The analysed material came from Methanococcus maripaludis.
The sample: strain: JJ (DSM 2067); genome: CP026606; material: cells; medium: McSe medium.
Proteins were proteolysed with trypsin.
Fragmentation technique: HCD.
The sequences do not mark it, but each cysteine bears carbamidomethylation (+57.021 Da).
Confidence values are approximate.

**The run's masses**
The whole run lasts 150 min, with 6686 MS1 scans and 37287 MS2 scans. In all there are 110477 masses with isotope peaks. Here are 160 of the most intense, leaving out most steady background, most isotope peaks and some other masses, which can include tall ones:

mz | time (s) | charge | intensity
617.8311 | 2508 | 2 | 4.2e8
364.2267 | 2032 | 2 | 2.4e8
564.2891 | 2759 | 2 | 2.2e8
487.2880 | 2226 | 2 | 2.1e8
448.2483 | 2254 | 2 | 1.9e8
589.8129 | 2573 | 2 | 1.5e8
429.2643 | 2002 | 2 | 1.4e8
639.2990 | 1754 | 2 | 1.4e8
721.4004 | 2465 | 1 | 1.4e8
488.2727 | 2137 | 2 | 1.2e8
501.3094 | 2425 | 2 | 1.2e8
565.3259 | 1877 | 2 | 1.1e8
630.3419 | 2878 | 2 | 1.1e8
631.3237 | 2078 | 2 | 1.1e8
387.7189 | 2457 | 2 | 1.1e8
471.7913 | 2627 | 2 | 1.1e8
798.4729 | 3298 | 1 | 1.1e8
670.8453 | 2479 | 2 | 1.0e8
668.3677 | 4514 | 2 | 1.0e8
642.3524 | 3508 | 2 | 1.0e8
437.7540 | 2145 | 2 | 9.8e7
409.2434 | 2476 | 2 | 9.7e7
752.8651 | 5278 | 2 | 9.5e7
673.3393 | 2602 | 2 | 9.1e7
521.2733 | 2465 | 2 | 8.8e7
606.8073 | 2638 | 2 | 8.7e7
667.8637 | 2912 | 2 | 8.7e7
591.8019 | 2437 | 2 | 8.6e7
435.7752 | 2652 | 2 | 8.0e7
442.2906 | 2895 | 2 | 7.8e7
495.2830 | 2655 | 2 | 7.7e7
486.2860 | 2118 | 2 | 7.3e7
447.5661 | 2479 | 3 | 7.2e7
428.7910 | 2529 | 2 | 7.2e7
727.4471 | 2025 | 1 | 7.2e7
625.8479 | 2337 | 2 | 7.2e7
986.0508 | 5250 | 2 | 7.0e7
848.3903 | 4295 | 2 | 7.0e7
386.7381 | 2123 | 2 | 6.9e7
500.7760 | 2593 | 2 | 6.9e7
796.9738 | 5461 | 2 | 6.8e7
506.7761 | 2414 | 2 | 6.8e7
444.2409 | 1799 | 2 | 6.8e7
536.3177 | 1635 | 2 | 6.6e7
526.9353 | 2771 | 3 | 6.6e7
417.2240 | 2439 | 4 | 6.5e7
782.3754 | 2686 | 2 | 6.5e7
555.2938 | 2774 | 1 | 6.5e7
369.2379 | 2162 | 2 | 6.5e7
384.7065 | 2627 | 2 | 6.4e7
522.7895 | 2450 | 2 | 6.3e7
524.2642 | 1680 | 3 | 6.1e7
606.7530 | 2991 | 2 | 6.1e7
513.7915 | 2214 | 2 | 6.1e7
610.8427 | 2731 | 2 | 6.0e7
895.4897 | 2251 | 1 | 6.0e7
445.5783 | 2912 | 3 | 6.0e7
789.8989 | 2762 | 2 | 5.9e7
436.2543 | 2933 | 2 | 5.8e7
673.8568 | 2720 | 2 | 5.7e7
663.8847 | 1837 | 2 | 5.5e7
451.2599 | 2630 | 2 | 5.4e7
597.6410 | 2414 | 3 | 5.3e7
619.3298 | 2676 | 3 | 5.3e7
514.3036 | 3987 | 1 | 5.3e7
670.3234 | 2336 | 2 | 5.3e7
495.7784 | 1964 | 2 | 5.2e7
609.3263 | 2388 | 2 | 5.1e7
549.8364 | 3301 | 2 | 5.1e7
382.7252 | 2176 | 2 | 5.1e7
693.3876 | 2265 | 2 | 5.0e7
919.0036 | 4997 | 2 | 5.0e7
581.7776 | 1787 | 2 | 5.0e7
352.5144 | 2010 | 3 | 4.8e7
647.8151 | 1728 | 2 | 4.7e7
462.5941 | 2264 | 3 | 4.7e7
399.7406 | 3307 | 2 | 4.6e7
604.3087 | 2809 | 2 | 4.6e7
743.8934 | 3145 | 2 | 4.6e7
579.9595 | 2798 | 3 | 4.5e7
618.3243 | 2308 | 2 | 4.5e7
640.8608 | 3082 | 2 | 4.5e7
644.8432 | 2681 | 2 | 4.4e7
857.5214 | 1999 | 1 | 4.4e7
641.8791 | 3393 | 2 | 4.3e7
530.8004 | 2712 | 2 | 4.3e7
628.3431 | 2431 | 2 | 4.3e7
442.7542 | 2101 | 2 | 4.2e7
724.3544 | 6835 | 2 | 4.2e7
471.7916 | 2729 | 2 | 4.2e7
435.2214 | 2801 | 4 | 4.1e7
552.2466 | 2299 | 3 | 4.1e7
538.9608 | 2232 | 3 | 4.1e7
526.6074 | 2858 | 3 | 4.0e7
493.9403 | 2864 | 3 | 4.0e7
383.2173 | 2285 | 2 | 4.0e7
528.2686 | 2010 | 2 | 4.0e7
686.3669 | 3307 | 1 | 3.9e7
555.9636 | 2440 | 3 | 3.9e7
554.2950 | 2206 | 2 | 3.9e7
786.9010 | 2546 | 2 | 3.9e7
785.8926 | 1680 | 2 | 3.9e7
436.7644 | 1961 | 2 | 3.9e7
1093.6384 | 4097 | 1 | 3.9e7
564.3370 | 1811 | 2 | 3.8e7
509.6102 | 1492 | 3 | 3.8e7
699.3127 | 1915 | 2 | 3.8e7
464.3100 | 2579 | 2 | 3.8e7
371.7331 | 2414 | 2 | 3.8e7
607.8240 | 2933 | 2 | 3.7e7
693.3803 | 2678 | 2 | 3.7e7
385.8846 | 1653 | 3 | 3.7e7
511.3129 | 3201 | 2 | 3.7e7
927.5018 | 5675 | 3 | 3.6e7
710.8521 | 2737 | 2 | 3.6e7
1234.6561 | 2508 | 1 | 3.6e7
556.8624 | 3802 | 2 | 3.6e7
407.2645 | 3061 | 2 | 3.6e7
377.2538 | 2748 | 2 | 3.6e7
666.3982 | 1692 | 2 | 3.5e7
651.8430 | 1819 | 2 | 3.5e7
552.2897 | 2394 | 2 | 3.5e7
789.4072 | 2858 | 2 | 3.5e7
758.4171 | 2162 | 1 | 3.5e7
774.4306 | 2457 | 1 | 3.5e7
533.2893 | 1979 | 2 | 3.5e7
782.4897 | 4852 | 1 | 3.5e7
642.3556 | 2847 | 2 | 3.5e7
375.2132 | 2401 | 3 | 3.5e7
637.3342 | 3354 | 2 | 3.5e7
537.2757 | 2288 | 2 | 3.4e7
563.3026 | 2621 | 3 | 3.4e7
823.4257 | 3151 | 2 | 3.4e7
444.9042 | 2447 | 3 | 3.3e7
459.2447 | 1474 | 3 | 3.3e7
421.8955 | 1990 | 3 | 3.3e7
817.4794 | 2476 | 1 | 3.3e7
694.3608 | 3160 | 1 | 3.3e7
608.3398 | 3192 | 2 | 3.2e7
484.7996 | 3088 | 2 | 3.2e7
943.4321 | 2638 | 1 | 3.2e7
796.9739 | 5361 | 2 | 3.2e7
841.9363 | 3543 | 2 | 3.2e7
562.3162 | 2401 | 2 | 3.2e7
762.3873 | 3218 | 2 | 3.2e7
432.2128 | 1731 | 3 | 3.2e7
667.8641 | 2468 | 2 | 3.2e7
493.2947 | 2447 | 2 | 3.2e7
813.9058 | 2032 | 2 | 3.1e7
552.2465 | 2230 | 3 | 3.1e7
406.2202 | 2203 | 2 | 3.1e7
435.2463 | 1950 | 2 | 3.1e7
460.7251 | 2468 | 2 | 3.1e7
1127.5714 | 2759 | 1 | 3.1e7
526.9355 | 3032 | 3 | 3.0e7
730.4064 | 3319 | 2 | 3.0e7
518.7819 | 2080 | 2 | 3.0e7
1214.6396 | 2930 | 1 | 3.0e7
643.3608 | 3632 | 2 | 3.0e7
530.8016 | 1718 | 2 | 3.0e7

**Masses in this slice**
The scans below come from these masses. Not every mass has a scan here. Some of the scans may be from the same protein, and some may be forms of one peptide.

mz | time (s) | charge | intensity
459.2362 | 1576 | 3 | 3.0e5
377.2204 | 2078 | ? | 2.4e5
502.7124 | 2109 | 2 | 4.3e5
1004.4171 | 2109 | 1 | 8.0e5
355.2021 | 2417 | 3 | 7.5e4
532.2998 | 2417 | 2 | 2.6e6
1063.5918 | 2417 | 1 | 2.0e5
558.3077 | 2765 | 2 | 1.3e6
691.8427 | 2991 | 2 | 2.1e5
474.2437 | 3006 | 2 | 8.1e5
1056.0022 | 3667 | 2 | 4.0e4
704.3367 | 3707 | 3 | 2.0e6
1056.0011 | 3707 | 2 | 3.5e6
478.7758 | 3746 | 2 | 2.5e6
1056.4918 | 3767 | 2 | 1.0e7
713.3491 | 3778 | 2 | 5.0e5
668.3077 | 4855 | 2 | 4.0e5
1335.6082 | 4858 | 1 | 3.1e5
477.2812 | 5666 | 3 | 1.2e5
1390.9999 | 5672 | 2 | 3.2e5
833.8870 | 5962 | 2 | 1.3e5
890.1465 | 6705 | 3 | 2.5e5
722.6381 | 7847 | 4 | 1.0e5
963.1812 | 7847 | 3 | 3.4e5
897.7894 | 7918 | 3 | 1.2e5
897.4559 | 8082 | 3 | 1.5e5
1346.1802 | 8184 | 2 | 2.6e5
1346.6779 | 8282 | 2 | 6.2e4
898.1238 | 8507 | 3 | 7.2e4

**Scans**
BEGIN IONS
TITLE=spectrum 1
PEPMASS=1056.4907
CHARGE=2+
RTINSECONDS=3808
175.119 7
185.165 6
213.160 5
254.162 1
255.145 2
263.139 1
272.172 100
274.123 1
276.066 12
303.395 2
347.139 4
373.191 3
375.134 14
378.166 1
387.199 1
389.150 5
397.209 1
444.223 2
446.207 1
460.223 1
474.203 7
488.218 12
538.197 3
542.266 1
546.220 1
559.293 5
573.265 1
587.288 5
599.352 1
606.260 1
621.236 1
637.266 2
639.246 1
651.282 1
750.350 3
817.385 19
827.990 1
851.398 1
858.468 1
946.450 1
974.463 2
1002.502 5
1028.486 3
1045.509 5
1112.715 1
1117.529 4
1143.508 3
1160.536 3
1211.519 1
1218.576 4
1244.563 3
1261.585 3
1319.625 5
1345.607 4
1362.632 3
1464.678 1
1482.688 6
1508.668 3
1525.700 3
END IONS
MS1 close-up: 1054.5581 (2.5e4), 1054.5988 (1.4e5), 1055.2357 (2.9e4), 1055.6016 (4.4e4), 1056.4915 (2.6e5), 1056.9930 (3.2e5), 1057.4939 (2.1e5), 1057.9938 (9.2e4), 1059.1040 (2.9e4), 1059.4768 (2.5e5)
Top hit: none found

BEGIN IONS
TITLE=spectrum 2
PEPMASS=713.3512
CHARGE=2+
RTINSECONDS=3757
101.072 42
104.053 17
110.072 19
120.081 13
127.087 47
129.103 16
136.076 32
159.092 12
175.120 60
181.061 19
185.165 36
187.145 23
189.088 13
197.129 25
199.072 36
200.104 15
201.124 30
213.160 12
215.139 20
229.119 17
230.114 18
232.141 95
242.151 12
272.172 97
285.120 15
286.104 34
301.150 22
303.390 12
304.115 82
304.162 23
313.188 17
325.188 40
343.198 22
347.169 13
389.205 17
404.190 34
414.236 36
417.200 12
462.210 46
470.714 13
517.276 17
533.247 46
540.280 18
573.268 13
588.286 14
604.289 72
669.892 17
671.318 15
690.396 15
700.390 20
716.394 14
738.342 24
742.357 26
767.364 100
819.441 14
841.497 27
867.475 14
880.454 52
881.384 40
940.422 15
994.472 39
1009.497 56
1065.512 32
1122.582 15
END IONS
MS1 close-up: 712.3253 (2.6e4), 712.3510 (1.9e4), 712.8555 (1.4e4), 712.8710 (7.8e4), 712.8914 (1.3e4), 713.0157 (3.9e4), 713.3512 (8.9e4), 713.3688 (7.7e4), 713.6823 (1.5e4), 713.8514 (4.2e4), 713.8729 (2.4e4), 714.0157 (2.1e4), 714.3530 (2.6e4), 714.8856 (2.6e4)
Top hit: TSDIELYSLGDGR - confident, 99%
Source protein: 50S ribosome-binding GTPase (H0S71_03370, A0A8T3W5X1)
Peak annotations: y7 767.364; y2 232.141; b3 304.115; y1 175.120; y9 1009.497; y8 880.454; y4 404.190; b3-H2O 286.104; imm(Y) 136.076; a4 389.205; y5 517.276; y10 1122.582; y3 347.169; b2 189.088; b4 417.200

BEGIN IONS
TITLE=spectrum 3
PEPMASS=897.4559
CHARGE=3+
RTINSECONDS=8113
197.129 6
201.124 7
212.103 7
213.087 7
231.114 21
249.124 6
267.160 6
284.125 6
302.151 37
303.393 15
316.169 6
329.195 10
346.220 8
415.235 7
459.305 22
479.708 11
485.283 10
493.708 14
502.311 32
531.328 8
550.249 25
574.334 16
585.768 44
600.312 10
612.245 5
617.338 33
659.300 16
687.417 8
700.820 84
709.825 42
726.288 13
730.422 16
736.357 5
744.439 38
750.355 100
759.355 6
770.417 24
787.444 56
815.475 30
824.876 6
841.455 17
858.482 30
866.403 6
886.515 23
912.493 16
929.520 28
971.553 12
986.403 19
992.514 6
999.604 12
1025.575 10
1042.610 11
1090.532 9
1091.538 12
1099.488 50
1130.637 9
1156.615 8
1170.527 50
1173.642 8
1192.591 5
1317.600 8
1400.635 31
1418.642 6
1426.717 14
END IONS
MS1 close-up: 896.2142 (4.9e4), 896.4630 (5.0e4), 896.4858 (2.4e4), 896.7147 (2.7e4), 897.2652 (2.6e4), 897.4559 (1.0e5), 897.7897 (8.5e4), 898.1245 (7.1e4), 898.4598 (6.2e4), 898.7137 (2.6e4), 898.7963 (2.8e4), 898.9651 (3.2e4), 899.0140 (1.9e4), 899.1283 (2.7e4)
Top hit: APDPACNPYLAFTVMLAAGLDGVK[+43.0058]R - fairly confident, 85%; or PADPACNPYLAFTVMLAAGLDGVK[+43.0058]R - doubtful, 5%
These differ by one swap of neighbours.
Source protein: Glutamine synthetase (glnA, O59648)
Peak annotations under the best match: y7 787.444; b11 1170.527; b10 1099.488; y5 617.338; y4 502.311; b13-H2O 1400.635; y8 858.482; y9 929.520; y7-NH3 770.417; FT-H2O internal 231.114; b9 986.403; y8-NH3 841.455; y6 730.422; y9-NH3 912.493; b7 726.288; y10 1042.610; y2-NH3 329.195; y10-NH3 1025.575; y4-NH3 485.283; y5-NH3 600.312; y11 1173.642; b12 1317.600; y2 346.220; y11-NH3 1156.615; PD internal 213.087; NP internal 212.103; TV internal 201.124; VMLA internal 415.235; b13 1418.642; MLA internal 316.169; b3 284.125; FT internal 249.124; b6 612.245

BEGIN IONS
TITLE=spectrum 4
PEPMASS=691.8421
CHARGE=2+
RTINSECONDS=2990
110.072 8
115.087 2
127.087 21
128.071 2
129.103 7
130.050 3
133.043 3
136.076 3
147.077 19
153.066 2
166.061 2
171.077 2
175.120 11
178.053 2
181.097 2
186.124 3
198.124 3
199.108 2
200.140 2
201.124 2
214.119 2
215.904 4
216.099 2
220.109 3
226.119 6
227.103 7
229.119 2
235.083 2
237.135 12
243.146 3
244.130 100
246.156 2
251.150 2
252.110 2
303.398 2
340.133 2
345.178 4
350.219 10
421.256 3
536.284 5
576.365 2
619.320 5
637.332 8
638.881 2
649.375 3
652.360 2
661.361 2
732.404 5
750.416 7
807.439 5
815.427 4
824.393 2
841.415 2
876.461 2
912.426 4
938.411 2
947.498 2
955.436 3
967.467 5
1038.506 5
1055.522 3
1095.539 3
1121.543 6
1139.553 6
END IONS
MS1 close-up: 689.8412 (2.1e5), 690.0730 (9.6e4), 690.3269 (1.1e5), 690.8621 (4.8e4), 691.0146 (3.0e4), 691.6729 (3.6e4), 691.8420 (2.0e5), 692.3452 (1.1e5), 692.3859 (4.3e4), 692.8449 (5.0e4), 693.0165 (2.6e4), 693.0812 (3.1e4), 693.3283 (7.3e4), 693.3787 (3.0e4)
Top hit: VHIADTLGCATPQ - confident, 99%
Source protein: Methanogen homocitrate synthase (HNP94_001879, A0A7J9PP21)
Peak annotations: y2 244.130; y1 147.077; b2 237.135; b3 350.219; b6 637.332; imm(H) 110.072; y2-NH3 227.103; b7 750.416; b11 1139.553; y2-H2O 226.119; b11-H2O 1121.543; b5 536.284; b7-H2O 732.404; b9 967.467; b10 1038.506; b8 807.439; b6-H2O 619.320; y3 345.178; y1-NH3 130.050; b4 421.256; imm(C(cam)) 133.043; HI internal 251.150; TP-H2O internal 181.097; TP internal 199.108

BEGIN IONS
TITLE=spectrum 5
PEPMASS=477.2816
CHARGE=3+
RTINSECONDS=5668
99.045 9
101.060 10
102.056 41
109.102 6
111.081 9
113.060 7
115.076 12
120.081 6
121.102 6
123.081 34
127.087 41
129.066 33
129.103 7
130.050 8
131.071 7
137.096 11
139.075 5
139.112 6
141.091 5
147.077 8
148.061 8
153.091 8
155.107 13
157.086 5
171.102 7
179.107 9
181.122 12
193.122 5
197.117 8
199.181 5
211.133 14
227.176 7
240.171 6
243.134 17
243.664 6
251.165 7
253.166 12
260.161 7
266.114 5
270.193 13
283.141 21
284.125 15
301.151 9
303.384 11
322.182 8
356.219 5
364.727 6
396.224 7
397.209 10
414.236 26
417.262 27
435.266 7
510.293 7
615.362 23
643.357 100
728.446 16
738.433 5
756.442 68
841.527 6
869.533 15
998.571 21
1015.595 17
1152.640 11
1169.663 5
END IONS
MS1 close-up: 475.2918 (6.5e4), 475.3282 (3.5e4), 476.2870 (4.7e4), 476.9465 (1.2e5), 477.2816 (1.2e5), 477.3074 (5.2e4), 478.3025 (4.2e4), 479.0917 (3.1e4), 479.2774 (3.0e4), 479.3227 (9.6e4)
Top hit: no peptide assigned

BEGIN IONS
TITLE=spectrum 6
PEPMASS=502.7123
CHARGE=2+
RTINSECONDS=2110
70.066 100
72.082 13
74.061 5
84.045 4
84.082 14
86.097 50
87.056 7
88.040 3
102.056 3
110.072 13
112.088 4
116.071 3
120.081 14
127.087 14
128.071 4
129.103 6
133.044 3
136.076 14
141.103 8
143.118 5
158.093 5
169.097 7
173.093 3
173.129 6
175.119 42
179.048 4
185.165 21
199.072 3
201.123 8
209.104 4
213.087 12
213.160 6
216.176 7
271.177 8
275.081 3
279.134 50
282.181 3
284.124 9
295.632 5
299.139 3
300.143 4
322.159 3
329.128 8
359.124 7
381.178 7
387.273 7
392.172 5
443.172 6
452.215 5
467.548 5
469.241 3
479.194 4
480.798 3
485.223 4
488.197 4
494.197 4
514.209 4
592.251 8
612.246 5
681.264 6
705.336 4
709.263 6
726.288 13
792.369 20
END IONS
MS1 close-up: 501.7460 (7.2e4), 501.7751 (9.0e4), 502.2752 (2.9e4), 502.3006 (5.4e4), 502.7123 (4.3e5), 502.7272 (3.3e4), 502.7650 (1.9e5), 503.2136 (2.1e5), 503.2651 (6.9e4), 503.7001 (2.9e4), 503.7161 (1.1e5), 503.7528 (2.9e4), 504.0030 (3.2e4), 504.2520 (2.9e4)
Against scan 3, this peptide measures about 1685.94 Da lighter. Recurring here: that scan's b3, b6 and b7.
Top hit: APDPACNPY - confident, 98%
Source protein: Glutamine synthetase (glnA, O59648)
Peak annotations: imm(P) 70.066; y2 279.134; imm(Y) 136.076; b7 726.288; b3 284.124; a2 141.103; PAC internal 329.128; b4 381.178; b2 169.097; imm(N) 87.056; b7-NH3 709.263; PACN internal 443.172; b6 612.246; b5 452.215; p-NH3(2+) 494.197; imm(C(cam)) 133.044; imm(D) 88.040

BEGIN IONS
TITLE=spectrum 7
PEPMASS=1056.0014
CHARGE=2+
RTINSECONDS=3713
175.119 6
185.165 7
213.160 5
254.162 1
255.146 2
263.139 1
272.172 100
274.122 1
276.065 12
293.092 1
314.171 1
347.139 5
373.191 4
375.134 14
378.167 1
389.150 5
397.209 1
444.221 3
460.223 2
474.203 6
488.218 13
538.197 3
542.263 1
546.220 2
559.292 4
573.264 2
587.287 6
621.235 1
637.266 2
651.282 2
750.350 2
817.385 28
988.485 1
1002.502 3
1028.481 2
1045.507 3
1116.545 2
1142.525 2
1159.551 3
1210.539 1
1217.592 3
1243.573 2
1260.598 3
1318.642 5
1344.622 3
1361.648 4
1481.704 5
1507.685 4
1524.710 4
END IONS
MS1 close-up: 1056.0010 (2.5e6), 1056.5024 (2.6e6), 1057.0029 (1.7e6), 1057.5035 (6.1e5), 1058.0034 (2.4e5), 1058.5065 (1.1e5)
Top hit: VICDVYTTNGK[+43.0058]PFEGDPR - fairly confident, 90%
Source protein: Glutamine synthetase (glnA, O59648)
Peak annotations: y2 272.172; y7 817.385; CDV internal 375.134; b4 488.218; CD internal 276.065; a2 185.165; y1 175.119; b5 587.287; b2 213.160; ICD internal 389.150; y13 1524.710; y12 1361.648; b3 373.191; a5 559.292; y13-NH3 1507.685; y4 444.221; y9 1045.507; y12-NH3 1344.622; y11 1260.598; CDVY internal 538.197; y10 1159.551; b6 750.350; y2-NH3 255.146; y11-NH3 1243.573; PFEGD internal 546.220; y10-NH3 1142.525; y9-NH3 1028.481; y5 573.264; a4 460.223; IC internal 274.122; y2-H2O 254.162; VY internal 263.139; DVY internal 378.167; y8 988.485

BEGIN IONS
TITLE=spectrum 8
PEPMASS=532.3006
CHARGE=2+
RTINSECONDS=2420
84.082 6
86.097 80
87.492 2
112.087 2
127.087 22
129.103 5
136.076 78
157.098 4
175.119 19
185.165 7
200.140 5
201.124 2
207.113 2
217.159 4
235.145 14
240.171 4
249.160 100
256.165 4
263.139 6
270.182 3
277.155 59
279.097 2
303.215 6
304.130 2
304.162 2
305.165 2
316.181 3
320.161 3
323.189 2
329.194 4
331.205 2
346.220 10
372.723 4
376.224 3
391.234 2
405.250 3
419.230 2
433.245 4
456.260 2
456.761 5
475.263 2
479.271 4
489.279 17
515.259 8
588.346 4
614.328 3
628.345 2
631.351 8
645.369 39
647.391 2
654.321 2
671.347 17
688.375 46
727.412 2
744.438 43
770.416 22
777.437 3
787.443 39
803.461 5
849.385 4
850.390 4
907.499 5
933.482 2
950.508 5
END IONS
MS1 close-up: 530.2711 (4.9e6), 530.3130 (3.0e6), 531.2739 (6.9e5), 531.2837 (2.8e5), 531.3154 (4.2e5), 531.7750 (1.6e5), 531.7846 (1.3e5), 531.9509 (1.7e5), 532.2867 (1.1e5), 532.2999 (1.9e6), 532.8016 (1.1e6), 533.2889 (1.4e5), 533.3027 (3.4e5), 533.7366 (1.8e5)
Top hit: IYVGVGEK[+43.0058]R - fairly confident, 90%
Source protein: 50S ribosome-binding GTPase (H0S71_03370, A0A8T3W5X1)
Peak annotations: a2 249.160; imm(L/I) 86.097; imm(Y) 136.076; b2 277.155; y6 688.375; y7 787.443; y7-NH3 770.416; y1 175.119; y6-NH3 671.347; YV-CO internal 235.145; y2 346.220; y4-NH3 515.259; y5 631.351; YV internal 263.139; VG-CO internal 129.103; y8 950.508; y2-NH3 329.194; VGV internal 256.165; b4 433.245; VG internal 157.098; YVG internal 320.161; a4 405.250; y5(2+) 316.181; y5-NH3 614.328; b3 376.224; y8-NH3 933.482; YVGV internal 419.230; y3 475.263; imm(R-NH3) 112.087

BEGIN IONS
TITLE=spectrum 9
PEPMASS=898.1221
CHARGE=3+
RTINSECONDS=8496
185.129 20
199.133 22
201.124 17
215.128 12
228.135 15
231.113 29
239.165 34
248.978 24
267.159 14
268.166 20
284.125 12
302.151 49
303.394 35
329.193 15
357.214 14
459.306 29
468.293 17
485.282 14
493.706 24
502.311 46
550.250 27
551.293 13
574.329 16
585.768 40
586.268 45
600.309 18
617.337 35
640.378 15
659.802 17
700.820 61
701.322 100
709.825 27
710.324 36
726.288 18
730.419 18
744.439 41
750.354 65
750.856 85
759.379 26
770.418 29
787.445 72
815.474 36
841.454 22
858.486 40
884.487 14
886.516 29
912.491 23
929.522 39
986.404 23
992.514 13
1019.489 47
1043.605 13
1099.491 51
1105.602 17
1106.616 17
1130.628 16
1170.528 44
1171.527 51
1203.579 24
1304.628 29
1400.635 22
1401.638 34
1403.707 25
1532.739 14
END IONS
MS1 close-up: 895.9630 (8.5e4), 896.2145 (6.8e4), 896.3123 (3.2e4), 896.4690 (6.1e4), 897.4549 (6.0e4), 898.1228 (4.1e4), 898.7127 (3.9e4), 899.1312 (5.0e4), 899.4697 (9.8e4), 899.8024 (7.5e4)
Top hit: APDPACNPYLAFTVM[+15.9949]LAAGLDGVRR selected as M+1 - doubtful, 35%
Source protein: a variant or close relative of Glutamine synthetase (glnA, O59648), if the peptide is right
Peak annotations: b11 13C 1171.527; b10 1099.491; b11 1170.528; b13-H2O 13C 1401.638; b9 986.404; b13-H2O 1400.635; b7 726.288; b3 284.125

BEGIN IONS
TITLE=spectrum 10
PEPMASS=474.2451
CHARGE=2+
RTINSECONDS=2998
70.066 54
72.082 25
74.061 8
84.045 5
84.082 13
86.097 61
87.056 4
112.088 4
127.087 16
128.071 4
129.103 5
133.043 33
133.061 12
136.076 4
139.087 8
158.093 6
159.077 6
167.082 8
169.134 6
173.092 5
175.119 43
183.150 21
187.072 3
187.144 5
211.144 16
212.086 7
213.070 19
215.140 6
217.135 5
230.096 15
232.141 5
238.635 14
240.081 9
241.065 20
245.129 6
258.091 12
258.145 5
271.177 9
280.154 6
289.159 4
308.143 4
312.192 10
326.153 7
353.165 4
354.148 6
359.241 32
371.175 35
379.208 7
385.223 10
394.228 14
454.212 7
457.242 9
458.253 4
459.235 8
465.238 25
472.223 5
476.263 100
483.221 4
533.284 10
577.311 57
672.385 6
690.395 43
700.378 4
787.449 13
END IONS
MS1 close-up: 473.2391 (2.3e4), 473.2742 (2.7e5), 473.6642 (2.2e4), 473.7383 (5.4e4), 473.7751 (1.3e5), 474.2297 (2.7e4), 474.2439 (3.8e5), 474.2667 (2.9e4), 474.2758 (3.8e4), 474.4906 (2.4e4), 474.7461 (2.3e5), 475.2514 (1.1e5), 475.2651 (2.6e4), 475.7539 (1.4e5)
Top hit: CPLTPFGR - confident, 99%
Source protein: Phosphoribosylformylglycinamidine cyclo-ligase (HNP87_000854, A0A7J9PRC7)
Peak annotations: y4 476.263; imm(L/I) 86.097; y5 577.311; imm(P) 70.066; y6 690.395; y1 175.119; b3 371.175; a1 133.043; p-H2O(2+) 465.238; PL-CO internal 183.150; PL internal 211.144; a2 230.096; y7(2+) 394.228; y4(2+) 238.635; y7 787.449; b2 258.091; y7-H2O(2+) 385.223; PLT internal 312.192; b2-H2O 240.081; imm(T) 74.061; y4-NH3 459.235; b4-H2O 454.212; y3 379.208; y1-NH3 158.093; y6-H2O 672.385; y5-H2O(2+) 280.154; PF internal 245.129; LT internal 215.140; y2 232.141; PF-CO internal 217.135; LT-CO internal 187.144; b4 472.223; b3-H2O 353.165; y4-H2O 458.253; y5(2+) 289.159; imm(R-NH3) 112.088

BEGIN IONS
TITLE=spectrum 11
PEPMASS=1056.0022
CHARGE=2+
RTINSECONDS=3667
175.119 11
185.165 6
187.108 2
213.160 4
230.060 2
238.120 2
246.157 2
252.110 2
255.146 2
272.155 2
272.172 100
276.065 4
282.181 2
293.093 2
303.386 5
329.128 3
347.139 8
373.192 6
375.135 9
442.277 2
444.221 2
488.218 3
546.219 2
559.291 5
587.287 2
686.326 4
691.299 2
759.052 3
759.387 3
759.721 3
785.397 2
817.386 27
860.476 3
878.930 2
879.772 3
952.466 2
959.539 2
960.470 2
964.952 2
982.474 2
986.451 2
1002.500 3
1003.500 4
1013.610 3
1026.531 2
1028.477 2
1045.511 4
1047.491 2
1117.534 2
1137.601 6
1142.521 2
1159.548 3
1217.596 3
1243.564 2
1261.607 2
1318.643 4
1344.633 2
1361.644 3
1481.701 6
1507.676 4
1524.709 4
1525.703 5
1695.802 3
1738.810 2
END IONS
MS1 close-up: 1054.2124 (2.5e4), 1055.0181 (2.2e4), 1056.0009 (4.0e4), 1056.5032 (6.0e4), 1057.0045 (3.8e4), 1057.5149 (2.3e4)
The same precursor as scan 7. Shared peaks include scan 7's y1, y2, y4, y7, y9, y10, y12 and y13.
Top hit: VICDVYTTNGK[+43.0058]PFEGDPR - fairly confident, 90%
Source protein: Glutamine synthetase (glnA, O59648)
Peak annotations: y2 272.172; y7 817.386; y1 175.119; CDV internal 375.135; a2 185.165; b3 373.192; y13 13C 1525.703; a5 559.291; y13-NH3 1507.676; y13 1524.709; y9 1045.511; CD internal 276.065; b2 213.160; y12 1361.644; y10 1159.548; b4 488.218; p-NH3(2+) 1047.491; y15 1738.810; y12-NH3 1344.633; y4 444.221; y10-NH3 1142.521; y11-NH3 1243.564; b5 587.287; PFEGD internal 546.219; y2-NH3 255.146; y9-NH3 1028.477

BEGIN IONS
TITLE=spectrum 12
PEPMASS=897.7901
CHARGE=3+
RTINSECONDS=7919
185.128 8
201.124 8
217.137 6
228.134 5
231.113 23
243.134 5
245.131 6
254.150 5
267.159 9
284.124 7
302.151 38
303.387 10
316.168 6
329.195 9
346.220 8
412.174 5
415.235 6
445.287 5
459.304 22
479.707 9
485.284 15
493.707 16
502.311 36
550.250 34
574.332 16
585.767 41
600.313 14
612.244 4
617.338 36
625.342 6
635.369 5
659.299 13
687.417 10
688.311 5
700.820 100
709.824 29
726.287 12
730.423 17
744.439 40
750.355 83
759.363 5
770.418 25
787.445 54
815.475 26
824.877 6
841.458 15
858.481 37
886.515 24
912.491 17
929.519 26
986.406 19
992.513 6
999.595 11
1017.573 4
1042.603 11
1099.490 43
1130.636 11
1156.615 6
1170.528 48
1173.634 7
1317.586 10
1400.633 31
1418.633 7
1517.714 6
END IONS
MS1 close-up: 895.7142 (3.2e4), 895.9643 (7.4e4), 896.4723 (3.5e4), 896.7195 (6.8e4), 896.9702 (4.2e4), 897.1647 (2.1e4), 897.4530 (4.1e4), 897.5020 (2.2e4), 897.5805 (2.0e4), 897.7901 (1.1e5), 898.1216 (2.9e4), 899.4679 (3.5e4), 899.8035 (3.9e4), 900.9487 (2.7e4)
Top hit: APDPACNPYLAFTVM[+15.9949]LAAGLDGVRR - tentative, 40%; or PADPACNPYLAFTVM[+15.9949]LAAGLDGVRR - doubtful, 5%
These differ by one swap of neighbours.
Source protein: a variant or close relative of Glutamine synthetase (glnA, O59648), if the peptide is right
Peak annotations under the best match: b11 1170.528; b10 1099.490; b13-H2O 1400.633; b9 986.406; b7 726.287; b12 1317.586; b3 284.124; b13 1418.633; y11-H2O 1156.615; b14 1517.714; b6 612.244

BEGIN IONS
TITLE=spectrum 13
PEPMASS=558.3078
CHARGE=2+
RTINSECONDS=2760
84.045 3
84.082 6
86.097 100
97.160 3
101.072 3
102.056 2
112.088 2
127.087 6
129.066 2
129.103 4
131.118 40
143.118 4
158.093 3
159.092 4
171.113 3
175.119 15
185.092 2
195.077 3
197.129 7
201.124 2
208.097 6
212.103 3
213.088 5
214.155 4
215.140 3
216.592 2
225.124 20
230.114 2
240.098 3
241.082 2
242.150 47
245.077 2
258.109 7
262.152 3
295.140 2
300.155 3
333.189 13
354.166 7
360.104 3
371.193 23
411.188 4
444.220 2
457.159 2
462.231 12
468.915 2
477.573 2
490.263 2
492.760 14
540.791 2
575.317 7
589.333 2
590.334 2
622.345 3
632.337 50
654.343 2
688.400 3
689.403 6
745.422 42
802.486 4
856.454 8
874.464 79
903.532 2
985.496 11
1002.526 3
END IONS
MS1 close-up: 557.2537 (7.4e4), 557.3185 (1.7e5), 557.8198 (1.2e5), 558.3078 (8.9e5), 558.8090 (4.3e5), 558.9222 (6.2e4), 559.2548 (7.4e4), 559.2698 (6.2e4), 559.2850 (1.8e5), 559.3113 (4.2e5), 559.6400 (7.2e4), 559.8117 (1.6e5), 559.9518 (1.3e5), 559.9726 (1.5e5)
Top hit: LQELGLEASR - confident, 99%
Source protein: Methanogen homocitrate synthase (HNP94_001879, A0A7J9PP21)
Peak annotations: imm(L/I) 86.097; y8 874.464; y6 632.337; b2 242.150; y7 745.422; b3 371.193; b2-NH3 225.124; y1 175.119; y9-H2O(2+) 492.760; y3 333.189; y4 462.231; y9-NH3 985.496; y8-H2O 856.454; y5 575.317; b3-NH3 354.166; QE internal 258.109; LG-CO internal 143.118; a2 214.155; y2 262.152; LG internal 171.113; ELG internal 300.155; imm(E-H2O) 84.045; QE-H2O internal 240.098; y9 1002.526; imm(Q) 101.072; y1-NH3 158.093; y4-H2O 444.220; QE-CO internal 230.114; imm(R-NH3) 112.088; imm(E) 102.056

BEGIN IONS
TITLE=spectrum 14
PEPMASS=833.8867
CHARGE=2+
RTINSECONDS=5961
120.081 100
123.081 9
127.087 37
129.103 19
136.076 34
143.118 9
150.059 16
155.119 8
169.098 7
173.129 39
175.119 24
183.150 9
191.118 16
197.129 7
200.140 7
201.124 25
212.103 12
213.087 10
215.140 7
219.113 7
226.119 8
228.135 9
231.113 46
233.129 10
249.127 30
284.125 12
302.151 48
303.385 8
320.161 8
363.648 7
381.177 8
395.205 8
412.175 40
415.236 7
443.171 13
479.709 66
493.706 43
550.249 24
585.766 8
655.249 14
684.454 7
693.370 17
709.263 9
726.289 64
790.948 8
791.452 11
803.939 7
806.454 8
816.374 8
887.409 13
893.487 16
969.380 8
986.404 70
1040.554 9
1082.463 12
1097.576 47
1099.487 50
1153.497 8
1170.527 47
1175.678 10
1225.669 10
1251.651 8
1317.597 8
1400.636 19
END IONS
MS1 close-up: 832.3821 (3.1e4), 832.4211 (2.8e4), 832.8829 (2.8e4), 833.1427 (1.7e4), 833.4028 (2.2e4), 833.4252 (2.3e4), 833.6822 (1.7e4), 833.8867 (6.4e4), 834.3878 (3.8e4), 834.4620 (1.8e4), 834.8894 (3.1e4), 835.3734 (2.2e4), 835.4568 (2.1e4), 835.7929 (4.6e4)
Against scan 6, this peptide measures about 662.35 Da heavier. Recurring here: that scan's b2, b3, b4 and b7.
Top hit: APDPACNPYLAFTVM - fairly confident, 95%
Source protein: Glutamine synthetase (glnA, O59648)
Peak annotations: imm(F) 120.081; b9 986.404; b7 726.289; b10 1099.487; AFT-H2O internal 302.151; b11 1170.527; imm(Y) 136.076; y2 249.127; b13-H2O 1400.636; y1 150.059; PDPACN internal 655.249; PACN internal 443.171; b3 284.125; b10-NH3 1082.463; b7-NH3 709.263; b4 381.177; b9-NH3 969.380; b12 1317.597; AFT internal 320.161; b11-NH3 1153.497; b2 169.098

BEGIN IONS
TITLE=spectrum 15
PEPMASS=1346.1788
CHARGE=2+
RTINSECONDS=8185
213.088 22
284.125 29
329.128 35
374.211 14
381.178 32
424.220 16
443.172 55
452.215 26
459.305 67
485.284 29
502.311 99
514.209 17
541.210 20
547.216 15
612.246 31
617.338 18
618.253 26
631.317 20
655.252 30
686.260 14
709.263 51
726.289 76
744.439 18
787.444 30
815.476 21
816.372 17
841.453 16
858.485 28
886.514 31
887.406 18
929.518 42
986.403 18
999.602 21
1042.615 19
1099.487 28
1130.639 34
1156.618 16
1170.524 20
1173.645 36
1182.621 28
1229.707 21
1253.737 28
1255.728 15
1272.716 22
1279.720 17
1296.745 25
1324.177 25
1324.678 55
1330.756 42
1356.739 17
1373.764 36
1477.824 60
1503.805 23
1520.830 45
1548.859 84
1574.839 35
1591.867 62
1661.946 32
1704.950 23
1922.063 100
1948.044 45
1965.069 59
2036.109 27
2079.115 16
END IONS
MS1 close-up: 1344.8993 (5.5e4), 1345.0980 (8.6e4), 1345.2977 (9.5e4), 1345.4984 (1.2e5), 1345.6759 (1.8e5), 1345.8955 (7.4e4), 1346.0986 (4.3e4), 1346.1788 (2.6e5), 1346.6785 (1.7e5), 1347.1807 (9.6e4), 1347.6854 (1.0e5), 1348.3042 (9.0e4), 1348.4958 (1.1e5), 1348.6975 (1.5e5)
Against scan 14, the neutral mass is about 1024.58 Da heavier. The peaks in common include scan 14's b3, b4, b7, b9, b10 and b11.
Top hit: APDPACNPYLAFTVM[+15.9949]LAAGLDGVRR - fairly confident, 85%
Source protein: a variant or close relative of Glutamine synthetase (glnA, O59648)
Peak annotations: b7 726.289; PACN internal 443.172; b7-NH3 709.263; y18-H2O 1948.044; PAC internal 329.128; y15-H2O 1574.839; b4 381.178; b6 612.246; PDPACN internal 655.252; b3 284.125; b10 1099.487; b5 452.215; y14-H2O 1503.805; b11 1170.524; PDPAC internal 541.210; b9 986.403; y13-H2O 1356.739; y11-H2O 1156.618; a5 424.220; PYL internal 374.211

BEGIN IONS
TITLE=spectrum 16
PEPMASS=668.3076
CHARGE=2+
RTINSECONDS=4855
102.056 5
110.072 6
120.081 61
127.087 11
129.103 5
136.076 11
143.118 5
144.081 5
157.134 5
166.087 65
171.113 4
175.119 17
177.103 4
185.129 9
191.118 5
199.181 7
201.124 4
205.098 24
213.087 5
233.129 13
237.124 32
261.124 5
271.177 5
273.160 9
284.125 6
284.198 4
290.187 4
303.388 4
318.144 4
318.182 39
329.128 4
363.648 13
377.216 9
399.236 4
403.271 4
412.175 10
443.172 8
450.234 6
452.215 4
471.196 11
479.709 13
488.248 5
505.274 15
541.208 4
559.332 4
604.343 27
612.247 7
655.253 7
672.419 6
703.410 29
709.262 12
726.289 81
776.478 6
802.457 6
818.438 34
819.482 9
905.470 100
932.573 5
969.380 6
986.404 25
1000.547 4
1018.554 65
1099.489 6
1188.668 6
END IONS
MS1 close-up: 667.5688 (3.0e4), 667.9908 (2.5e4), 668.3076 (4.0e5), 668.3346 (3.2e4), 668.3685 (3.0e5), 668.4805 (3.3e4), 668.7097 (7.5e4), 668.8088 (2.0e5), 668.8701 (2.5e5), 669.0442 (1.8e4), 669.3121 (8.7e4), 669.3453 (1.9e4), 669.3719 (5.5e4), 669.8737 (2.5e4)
Against scan 14, the neutral mass is about 331.16 Da lighter. Recurring here: scan 14's b3, b7, b9 and b10.
Top hit: APDPACNPYLAF - confident, 99%
Source protein: Glutamine synthetase (glnA, O59648)
Peak annotations: b7 726.289; y1 166.087; imm(F) 120.081; y2 237.124; b9 986.404; b7-NH3 709.262; imm(Y) 136.076; PACN internal 443.172; b6 612.247; PDPACN internal 655.253; b9-NH3 969.380; b10 1099.489; b3 284.125; NPYL internal 488.248; b5 452.215; PAC internal 329.128; PDPAC internal 541.208

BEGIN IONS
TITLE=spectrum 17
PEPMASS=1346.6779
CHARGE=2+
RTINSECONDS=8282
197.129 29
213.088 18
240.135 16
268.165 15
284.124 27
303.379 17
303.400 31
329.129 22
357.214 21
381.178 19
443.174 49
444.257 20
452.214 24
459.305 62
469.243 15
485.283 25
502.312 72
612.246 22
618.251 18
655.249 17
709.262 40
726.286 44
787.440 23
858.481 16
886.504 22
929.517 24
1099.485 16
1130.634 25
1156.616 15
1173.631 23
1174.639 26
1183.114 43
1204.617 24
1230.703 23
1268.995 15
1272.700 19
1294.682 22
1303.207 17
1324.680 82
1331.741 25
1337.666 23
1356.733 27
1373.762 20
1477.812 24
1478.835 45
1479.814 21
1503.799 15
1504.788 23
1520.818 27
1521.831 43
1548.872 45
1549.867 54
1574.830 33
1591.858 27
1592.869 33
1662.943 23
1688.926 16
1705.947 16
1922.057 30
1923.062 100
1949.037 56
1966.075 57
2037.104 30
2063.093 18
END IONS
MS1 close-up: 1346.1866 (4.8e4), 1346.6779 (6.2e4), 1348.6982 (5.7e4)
Top hit: APDPACNPYLAFTVM[+15.9949]LAAGLDGVRR selected as M+1 - fairly confident, 90%
Source protein: a variant or close relative of Glutamine synthetase (glnA, O59648)
Peak annotations: y18 1966.075; y18-NH3 1949.037; PACN internal 443.174; b7 726.286; y14 1521.831; b7-NH3 709.262; y15 1592.869; b3 284.124; y13-H2O 1356.733; y11 1174.639; b5 452.214; y22(2+) 1204.617; y14-NH3 1504.788; p-NH3(2+) 1337.666; b6 612.246; PAC internal 329.129; b4 381.178; y19-NH3 2063.093; PDPACN internal 655.249; y16-NH3 1688.926; b10 1099.485; y16 1705.947

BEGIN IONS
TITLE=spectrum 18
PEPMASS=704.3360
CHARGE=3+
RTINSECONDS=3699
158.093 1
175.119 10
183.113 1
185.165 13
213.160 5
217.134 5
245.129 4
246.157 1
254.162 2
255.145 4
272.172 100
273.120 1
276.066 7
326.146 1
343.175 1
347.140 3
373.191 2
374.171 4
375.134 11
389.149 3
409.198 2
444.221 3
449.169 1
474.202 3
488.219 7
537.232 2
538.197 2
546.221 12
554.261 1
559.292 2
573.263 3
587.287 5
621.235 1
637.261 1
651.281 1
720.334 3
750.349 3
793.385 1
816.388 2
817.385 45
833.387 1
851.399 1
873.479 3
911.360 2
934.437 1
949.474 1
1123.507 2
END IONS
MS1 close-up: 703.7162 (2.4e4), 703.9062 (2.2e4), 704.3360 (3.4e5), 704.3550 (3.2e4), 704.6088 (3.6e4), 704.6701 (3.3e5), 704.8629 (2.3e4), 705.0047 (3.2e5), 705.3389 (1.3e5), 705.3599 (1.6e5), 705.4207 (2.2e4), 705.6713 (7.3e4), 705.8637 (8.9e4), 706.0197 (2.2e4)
Same neutral mass as scan 7, at another charge and at about the same time. The peaks in common include scan 7's b4, b5, b6, y1, y2, y4, y5 and y7.
Top hit: VICDVYTTNGK[+43.0058]PFEGDPR - fairly confident, 90%
Source protein: Glutamine synthetase (glnA, O59648)
Peak annotations: y2 272.172; y7 817.385; a2 185.165; PFEGD internal 546.221; CDV internal 375.134; y1 175.119; b4 488.219; CD internal 276.066; PF-CO internal 217.134; b2 213.160; b5 587.287; PF internal 245.129; y2-NH3 255.145; PFE internal 374.171; b6 750.349; y6 720.334; y5 573.263; y4 444.221; ICD internal 389.149; a5 559.292; CDVY internal 538.197; b3 373.191; y7(2+) 409.198; b10 1123.507; y2-H2O 254.162; b7-H2O 833.387; b7 851.399; NGK[+43.0058] internal 343.175; TNG internal 273.120; FEGD internal 449.169; b8-H2O 934.437; y1-NH3 158.093

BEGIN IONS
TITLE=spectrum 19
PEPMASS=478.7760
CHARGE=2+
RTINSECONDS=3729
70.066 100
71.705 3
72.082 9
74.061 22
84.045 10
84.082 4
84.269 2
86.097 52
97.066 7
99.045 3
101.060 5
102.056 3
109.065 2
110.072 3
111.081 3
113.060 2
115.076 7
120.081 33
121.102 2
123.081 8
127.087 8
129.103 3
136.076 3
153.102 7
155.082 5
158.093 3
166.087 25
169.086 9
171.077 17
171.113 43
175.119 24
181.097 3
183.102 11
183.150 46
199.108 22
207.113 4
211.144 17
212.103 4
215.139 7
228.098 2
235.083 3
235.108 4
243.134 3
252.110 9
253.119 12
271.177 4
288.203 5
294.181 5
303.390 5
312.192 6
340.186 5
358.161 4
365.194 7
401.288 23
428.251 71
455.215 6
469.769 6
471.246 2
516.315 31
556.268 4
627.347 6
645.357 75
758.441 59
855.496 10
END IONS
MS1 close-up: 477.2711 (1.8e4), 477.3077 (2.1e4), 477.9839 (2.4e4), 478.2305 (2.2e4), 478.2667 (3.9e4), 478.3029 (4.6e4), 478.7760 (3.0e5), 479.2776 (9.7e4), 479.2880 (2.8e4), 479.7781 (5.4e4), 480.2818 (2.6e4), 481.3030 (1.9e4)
Top hit: TPLEDIIR - leaning, 75%; or TPIEDIIR - doubtful, 25%
The I/L forms fit the peaks equally well.
Source protein: Methanogen homocitrate synthase (HNP94_001879, A0A7J9PP21)
Peak annotations under the best match: imm(P) 70.066; y5 645.357; y7(2+) 428.251; y6 758.441; imm(L/I) 86.097; PL-CO internal 183.150; a2 171.113; y4 516.315; y1 175.119; y3 401.288; b2 199.108; a1 74.061; PL internal 211.144; y7 855.496; imm(E-H2O) 84.045; LE-CO internal 215.139; y5-H2O 627.347; p-H2O(2+) 469.769; b3 312.192; PLED internal 455.215; y2 288.203; PLE internal 340.186; b3-H2O 294.181; LED internal 358.161; y2-NH3 271.177; b2-H2O 181.097; y1-NH3 158.093; LE internal 243.134; imm(E) 102.056; LEDI internal 471.246

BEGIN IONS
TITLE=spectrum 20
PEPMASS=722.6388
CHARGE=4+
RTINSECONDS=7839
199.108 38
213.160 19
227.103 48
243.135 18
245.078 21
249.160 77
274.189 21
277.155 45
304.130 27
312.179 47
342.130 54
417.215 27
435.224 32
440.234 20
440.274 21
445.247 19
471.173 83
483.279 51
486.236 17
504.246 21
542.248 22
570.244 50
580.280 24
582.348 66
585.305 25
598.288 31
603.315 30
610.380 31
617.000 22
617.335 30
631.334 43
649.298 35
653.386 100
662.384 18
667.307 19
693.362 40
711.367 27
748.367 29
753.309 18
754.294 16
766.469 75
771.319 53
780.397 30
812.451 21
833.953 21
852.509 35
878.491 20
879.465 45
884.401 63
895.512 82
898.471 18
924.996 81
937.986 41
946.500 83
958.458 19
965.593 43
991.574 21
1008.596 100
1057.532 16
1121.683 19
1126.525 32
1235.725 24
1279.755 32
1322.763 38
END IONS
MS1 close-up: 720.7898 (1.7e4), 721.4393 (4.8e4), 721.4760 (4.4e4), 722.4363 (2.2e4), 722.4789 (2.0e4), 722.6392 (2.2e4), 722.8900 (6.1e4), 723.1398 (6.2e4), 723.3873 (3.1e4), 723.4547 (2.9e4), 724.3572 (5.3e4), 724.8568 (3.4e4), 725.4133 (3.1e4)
Top hit: YLGTYLVSVPEDEVSNILEIAVK[+43.0058]HR - fairly confident, 90%
Source protein: Phosphoribosylformylglycinamidine cyclo-ligase (HNP87_000854, A0A7J9PRC7)
Peak annotations: y8 1008.596; y5 653.386; PEDE internal 471.173; y16(2+) 946.500; y7 895.512; a2 249.160; y6 766.469; y4 582.348; PED internal 342.130; y3 483.279; PEDEV internal 570.244; PE internal 227.103; y2 312.179; b8-H2O 879.465; b2 277.155; y16(3+) 631.334; y16-NH3(2+) 937.986; y11 1322.763; PE-CO internal 199.108; b4 435.224; b5 598.288; b4-H2O 417.215; b6 711.367; b5-H2O 580.280; y10 1235.725; y8-NH3 991.574; ED internal 245.078; y7-NH3 878.491; y9 1121.683; LV internal 213.160; LE internal 243.135

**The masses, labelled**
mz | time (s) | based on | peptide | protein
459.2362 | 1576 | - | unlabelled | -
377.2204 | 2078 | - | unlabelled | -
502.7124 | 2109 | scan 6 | APDPACNPY | glnA
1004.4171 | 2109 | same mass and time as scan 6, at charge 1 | APDPACNPY | glnA
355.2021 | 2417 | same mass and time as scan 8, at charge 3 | IYVGVGEK[+43.0058]R | 50S ribosome-binding GTPase (A0A8T3W5X1)
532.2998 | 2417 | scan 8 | IYVGVGEK[+43.0058]R | 50S ribosome-binding GTPase (A0A8T3W5X1)
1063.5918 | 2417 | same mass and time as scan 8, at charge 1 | IYVGVGEK[+43.0058]R | 50S ribosome-binding GTPase (A0A8T3W5X1)
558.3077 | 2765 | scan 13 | LQELGLEASR | Methanogen homocitrate synthase (A0A7J9PP21)
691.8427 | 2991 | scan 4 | VHIADTLGCATPQ | Methanogen homocitrate synthase (A0A7J9PP21)
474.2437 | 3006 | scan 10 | CPLTPFGR | Phosphoribosylformylglycinamidine cyclo-ligase (A0A7J9PRC7)
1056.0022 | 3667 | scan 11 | VICDVYTTNGK[+43.0058]PFEGDPR | glnA
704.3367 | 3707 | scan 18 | VICDVYTTNGK[+43.0058]PFEGDPR | glnA
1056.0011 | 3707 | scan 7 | VICDVYTTNGK[+43.0058]PFEGDPR | glnA
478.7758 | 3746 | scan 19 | TPLEDIIR (I or L uncertain) | Methanogen homocitrate synthase (A0A7J9PP21)
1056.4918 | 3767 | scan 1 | unlabelled | -
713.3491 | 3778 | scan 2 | TSDIELYSLGDGR | 50S ribosome-binding GTPase (A0A8T3W5X1)
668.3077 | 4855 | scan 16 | APDPACNPYLAF | glnA
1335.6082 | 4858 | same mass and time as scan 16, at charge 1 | APDPACNPYLAF | glnA
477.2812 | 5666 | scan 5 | unlabelled | -
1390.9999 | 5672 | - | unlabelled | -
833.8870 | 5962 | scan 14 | APDPACNPYLAFTVM | glnA
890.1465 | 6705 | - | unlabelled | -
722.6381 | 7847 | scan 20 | YLGTYLVSVPEDEVSNILEIAVK[+43.0058]HR | Phosphoribosylformylglycinamidine cyclo-ligase (A0A7J9PRC7)
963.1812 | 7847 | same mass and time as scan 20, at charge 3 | YLGTYLVSVPEDEVSNILEIAVK[+43.0058]HR | Phosphoribosylformylglycinamidine cyclo-ligase (A0A7J9PRC7)
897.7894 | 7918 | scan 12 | APDPACNPYLAFTVM[+15.9949]LAAGLDGVRR (only a guess) | a variant or close relative of glnA, if the peptide is right
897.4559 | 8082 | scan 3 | APDPACNPYLAFTVMLAAGLDGVK[+43.0058]R | glnA
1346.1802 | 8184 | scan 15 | APDPACNPYLAFTVM[+15.9949]LAAGLDGVRR | a variant or close relative of glnA
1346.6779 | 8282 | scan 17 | APDPACNPYLAFTVM[+15.9949]LAAGLDGVRR selected as M+1 | a variant or close relative of glnA
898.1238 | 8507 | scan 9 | APDPACNPYLAFTVM[+15.9949]LAAGLDGVRR selected as M+1 (only a guess) | a variant or close relative of glnA, if the peptide is right

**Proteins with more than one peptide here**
- Scans 2 and 8: 2 peptides of 50S ribosome-binding GTPase (H0S71_03370, A0A8T3W5X1). These scans cover residues 358-370 and 376-384 of its 384 residues.
- Scans 3, 6, 7, 11, 14, 15, 16, 17 and 18: 6 peptides of Glutamine synthetase (glnA, O59648) or of its close relatives. Scans 9 and 12 may belong here too.
- Scans 4, 13 and 19: 3 peptides of Methanogen homocitrate synthase (HNP94_001879, A0A7J9PP21). These scans cover residues 157-164, 177-189 and 345-354 of its 388 residues.
- Scans 10 and 20: 2 peptides of Phosphoribosylformylglycinamidine cyclo-ligase (HNP87_000854, A0A7J9PRC7). These scans cover residues 230-262 of its 293 residues.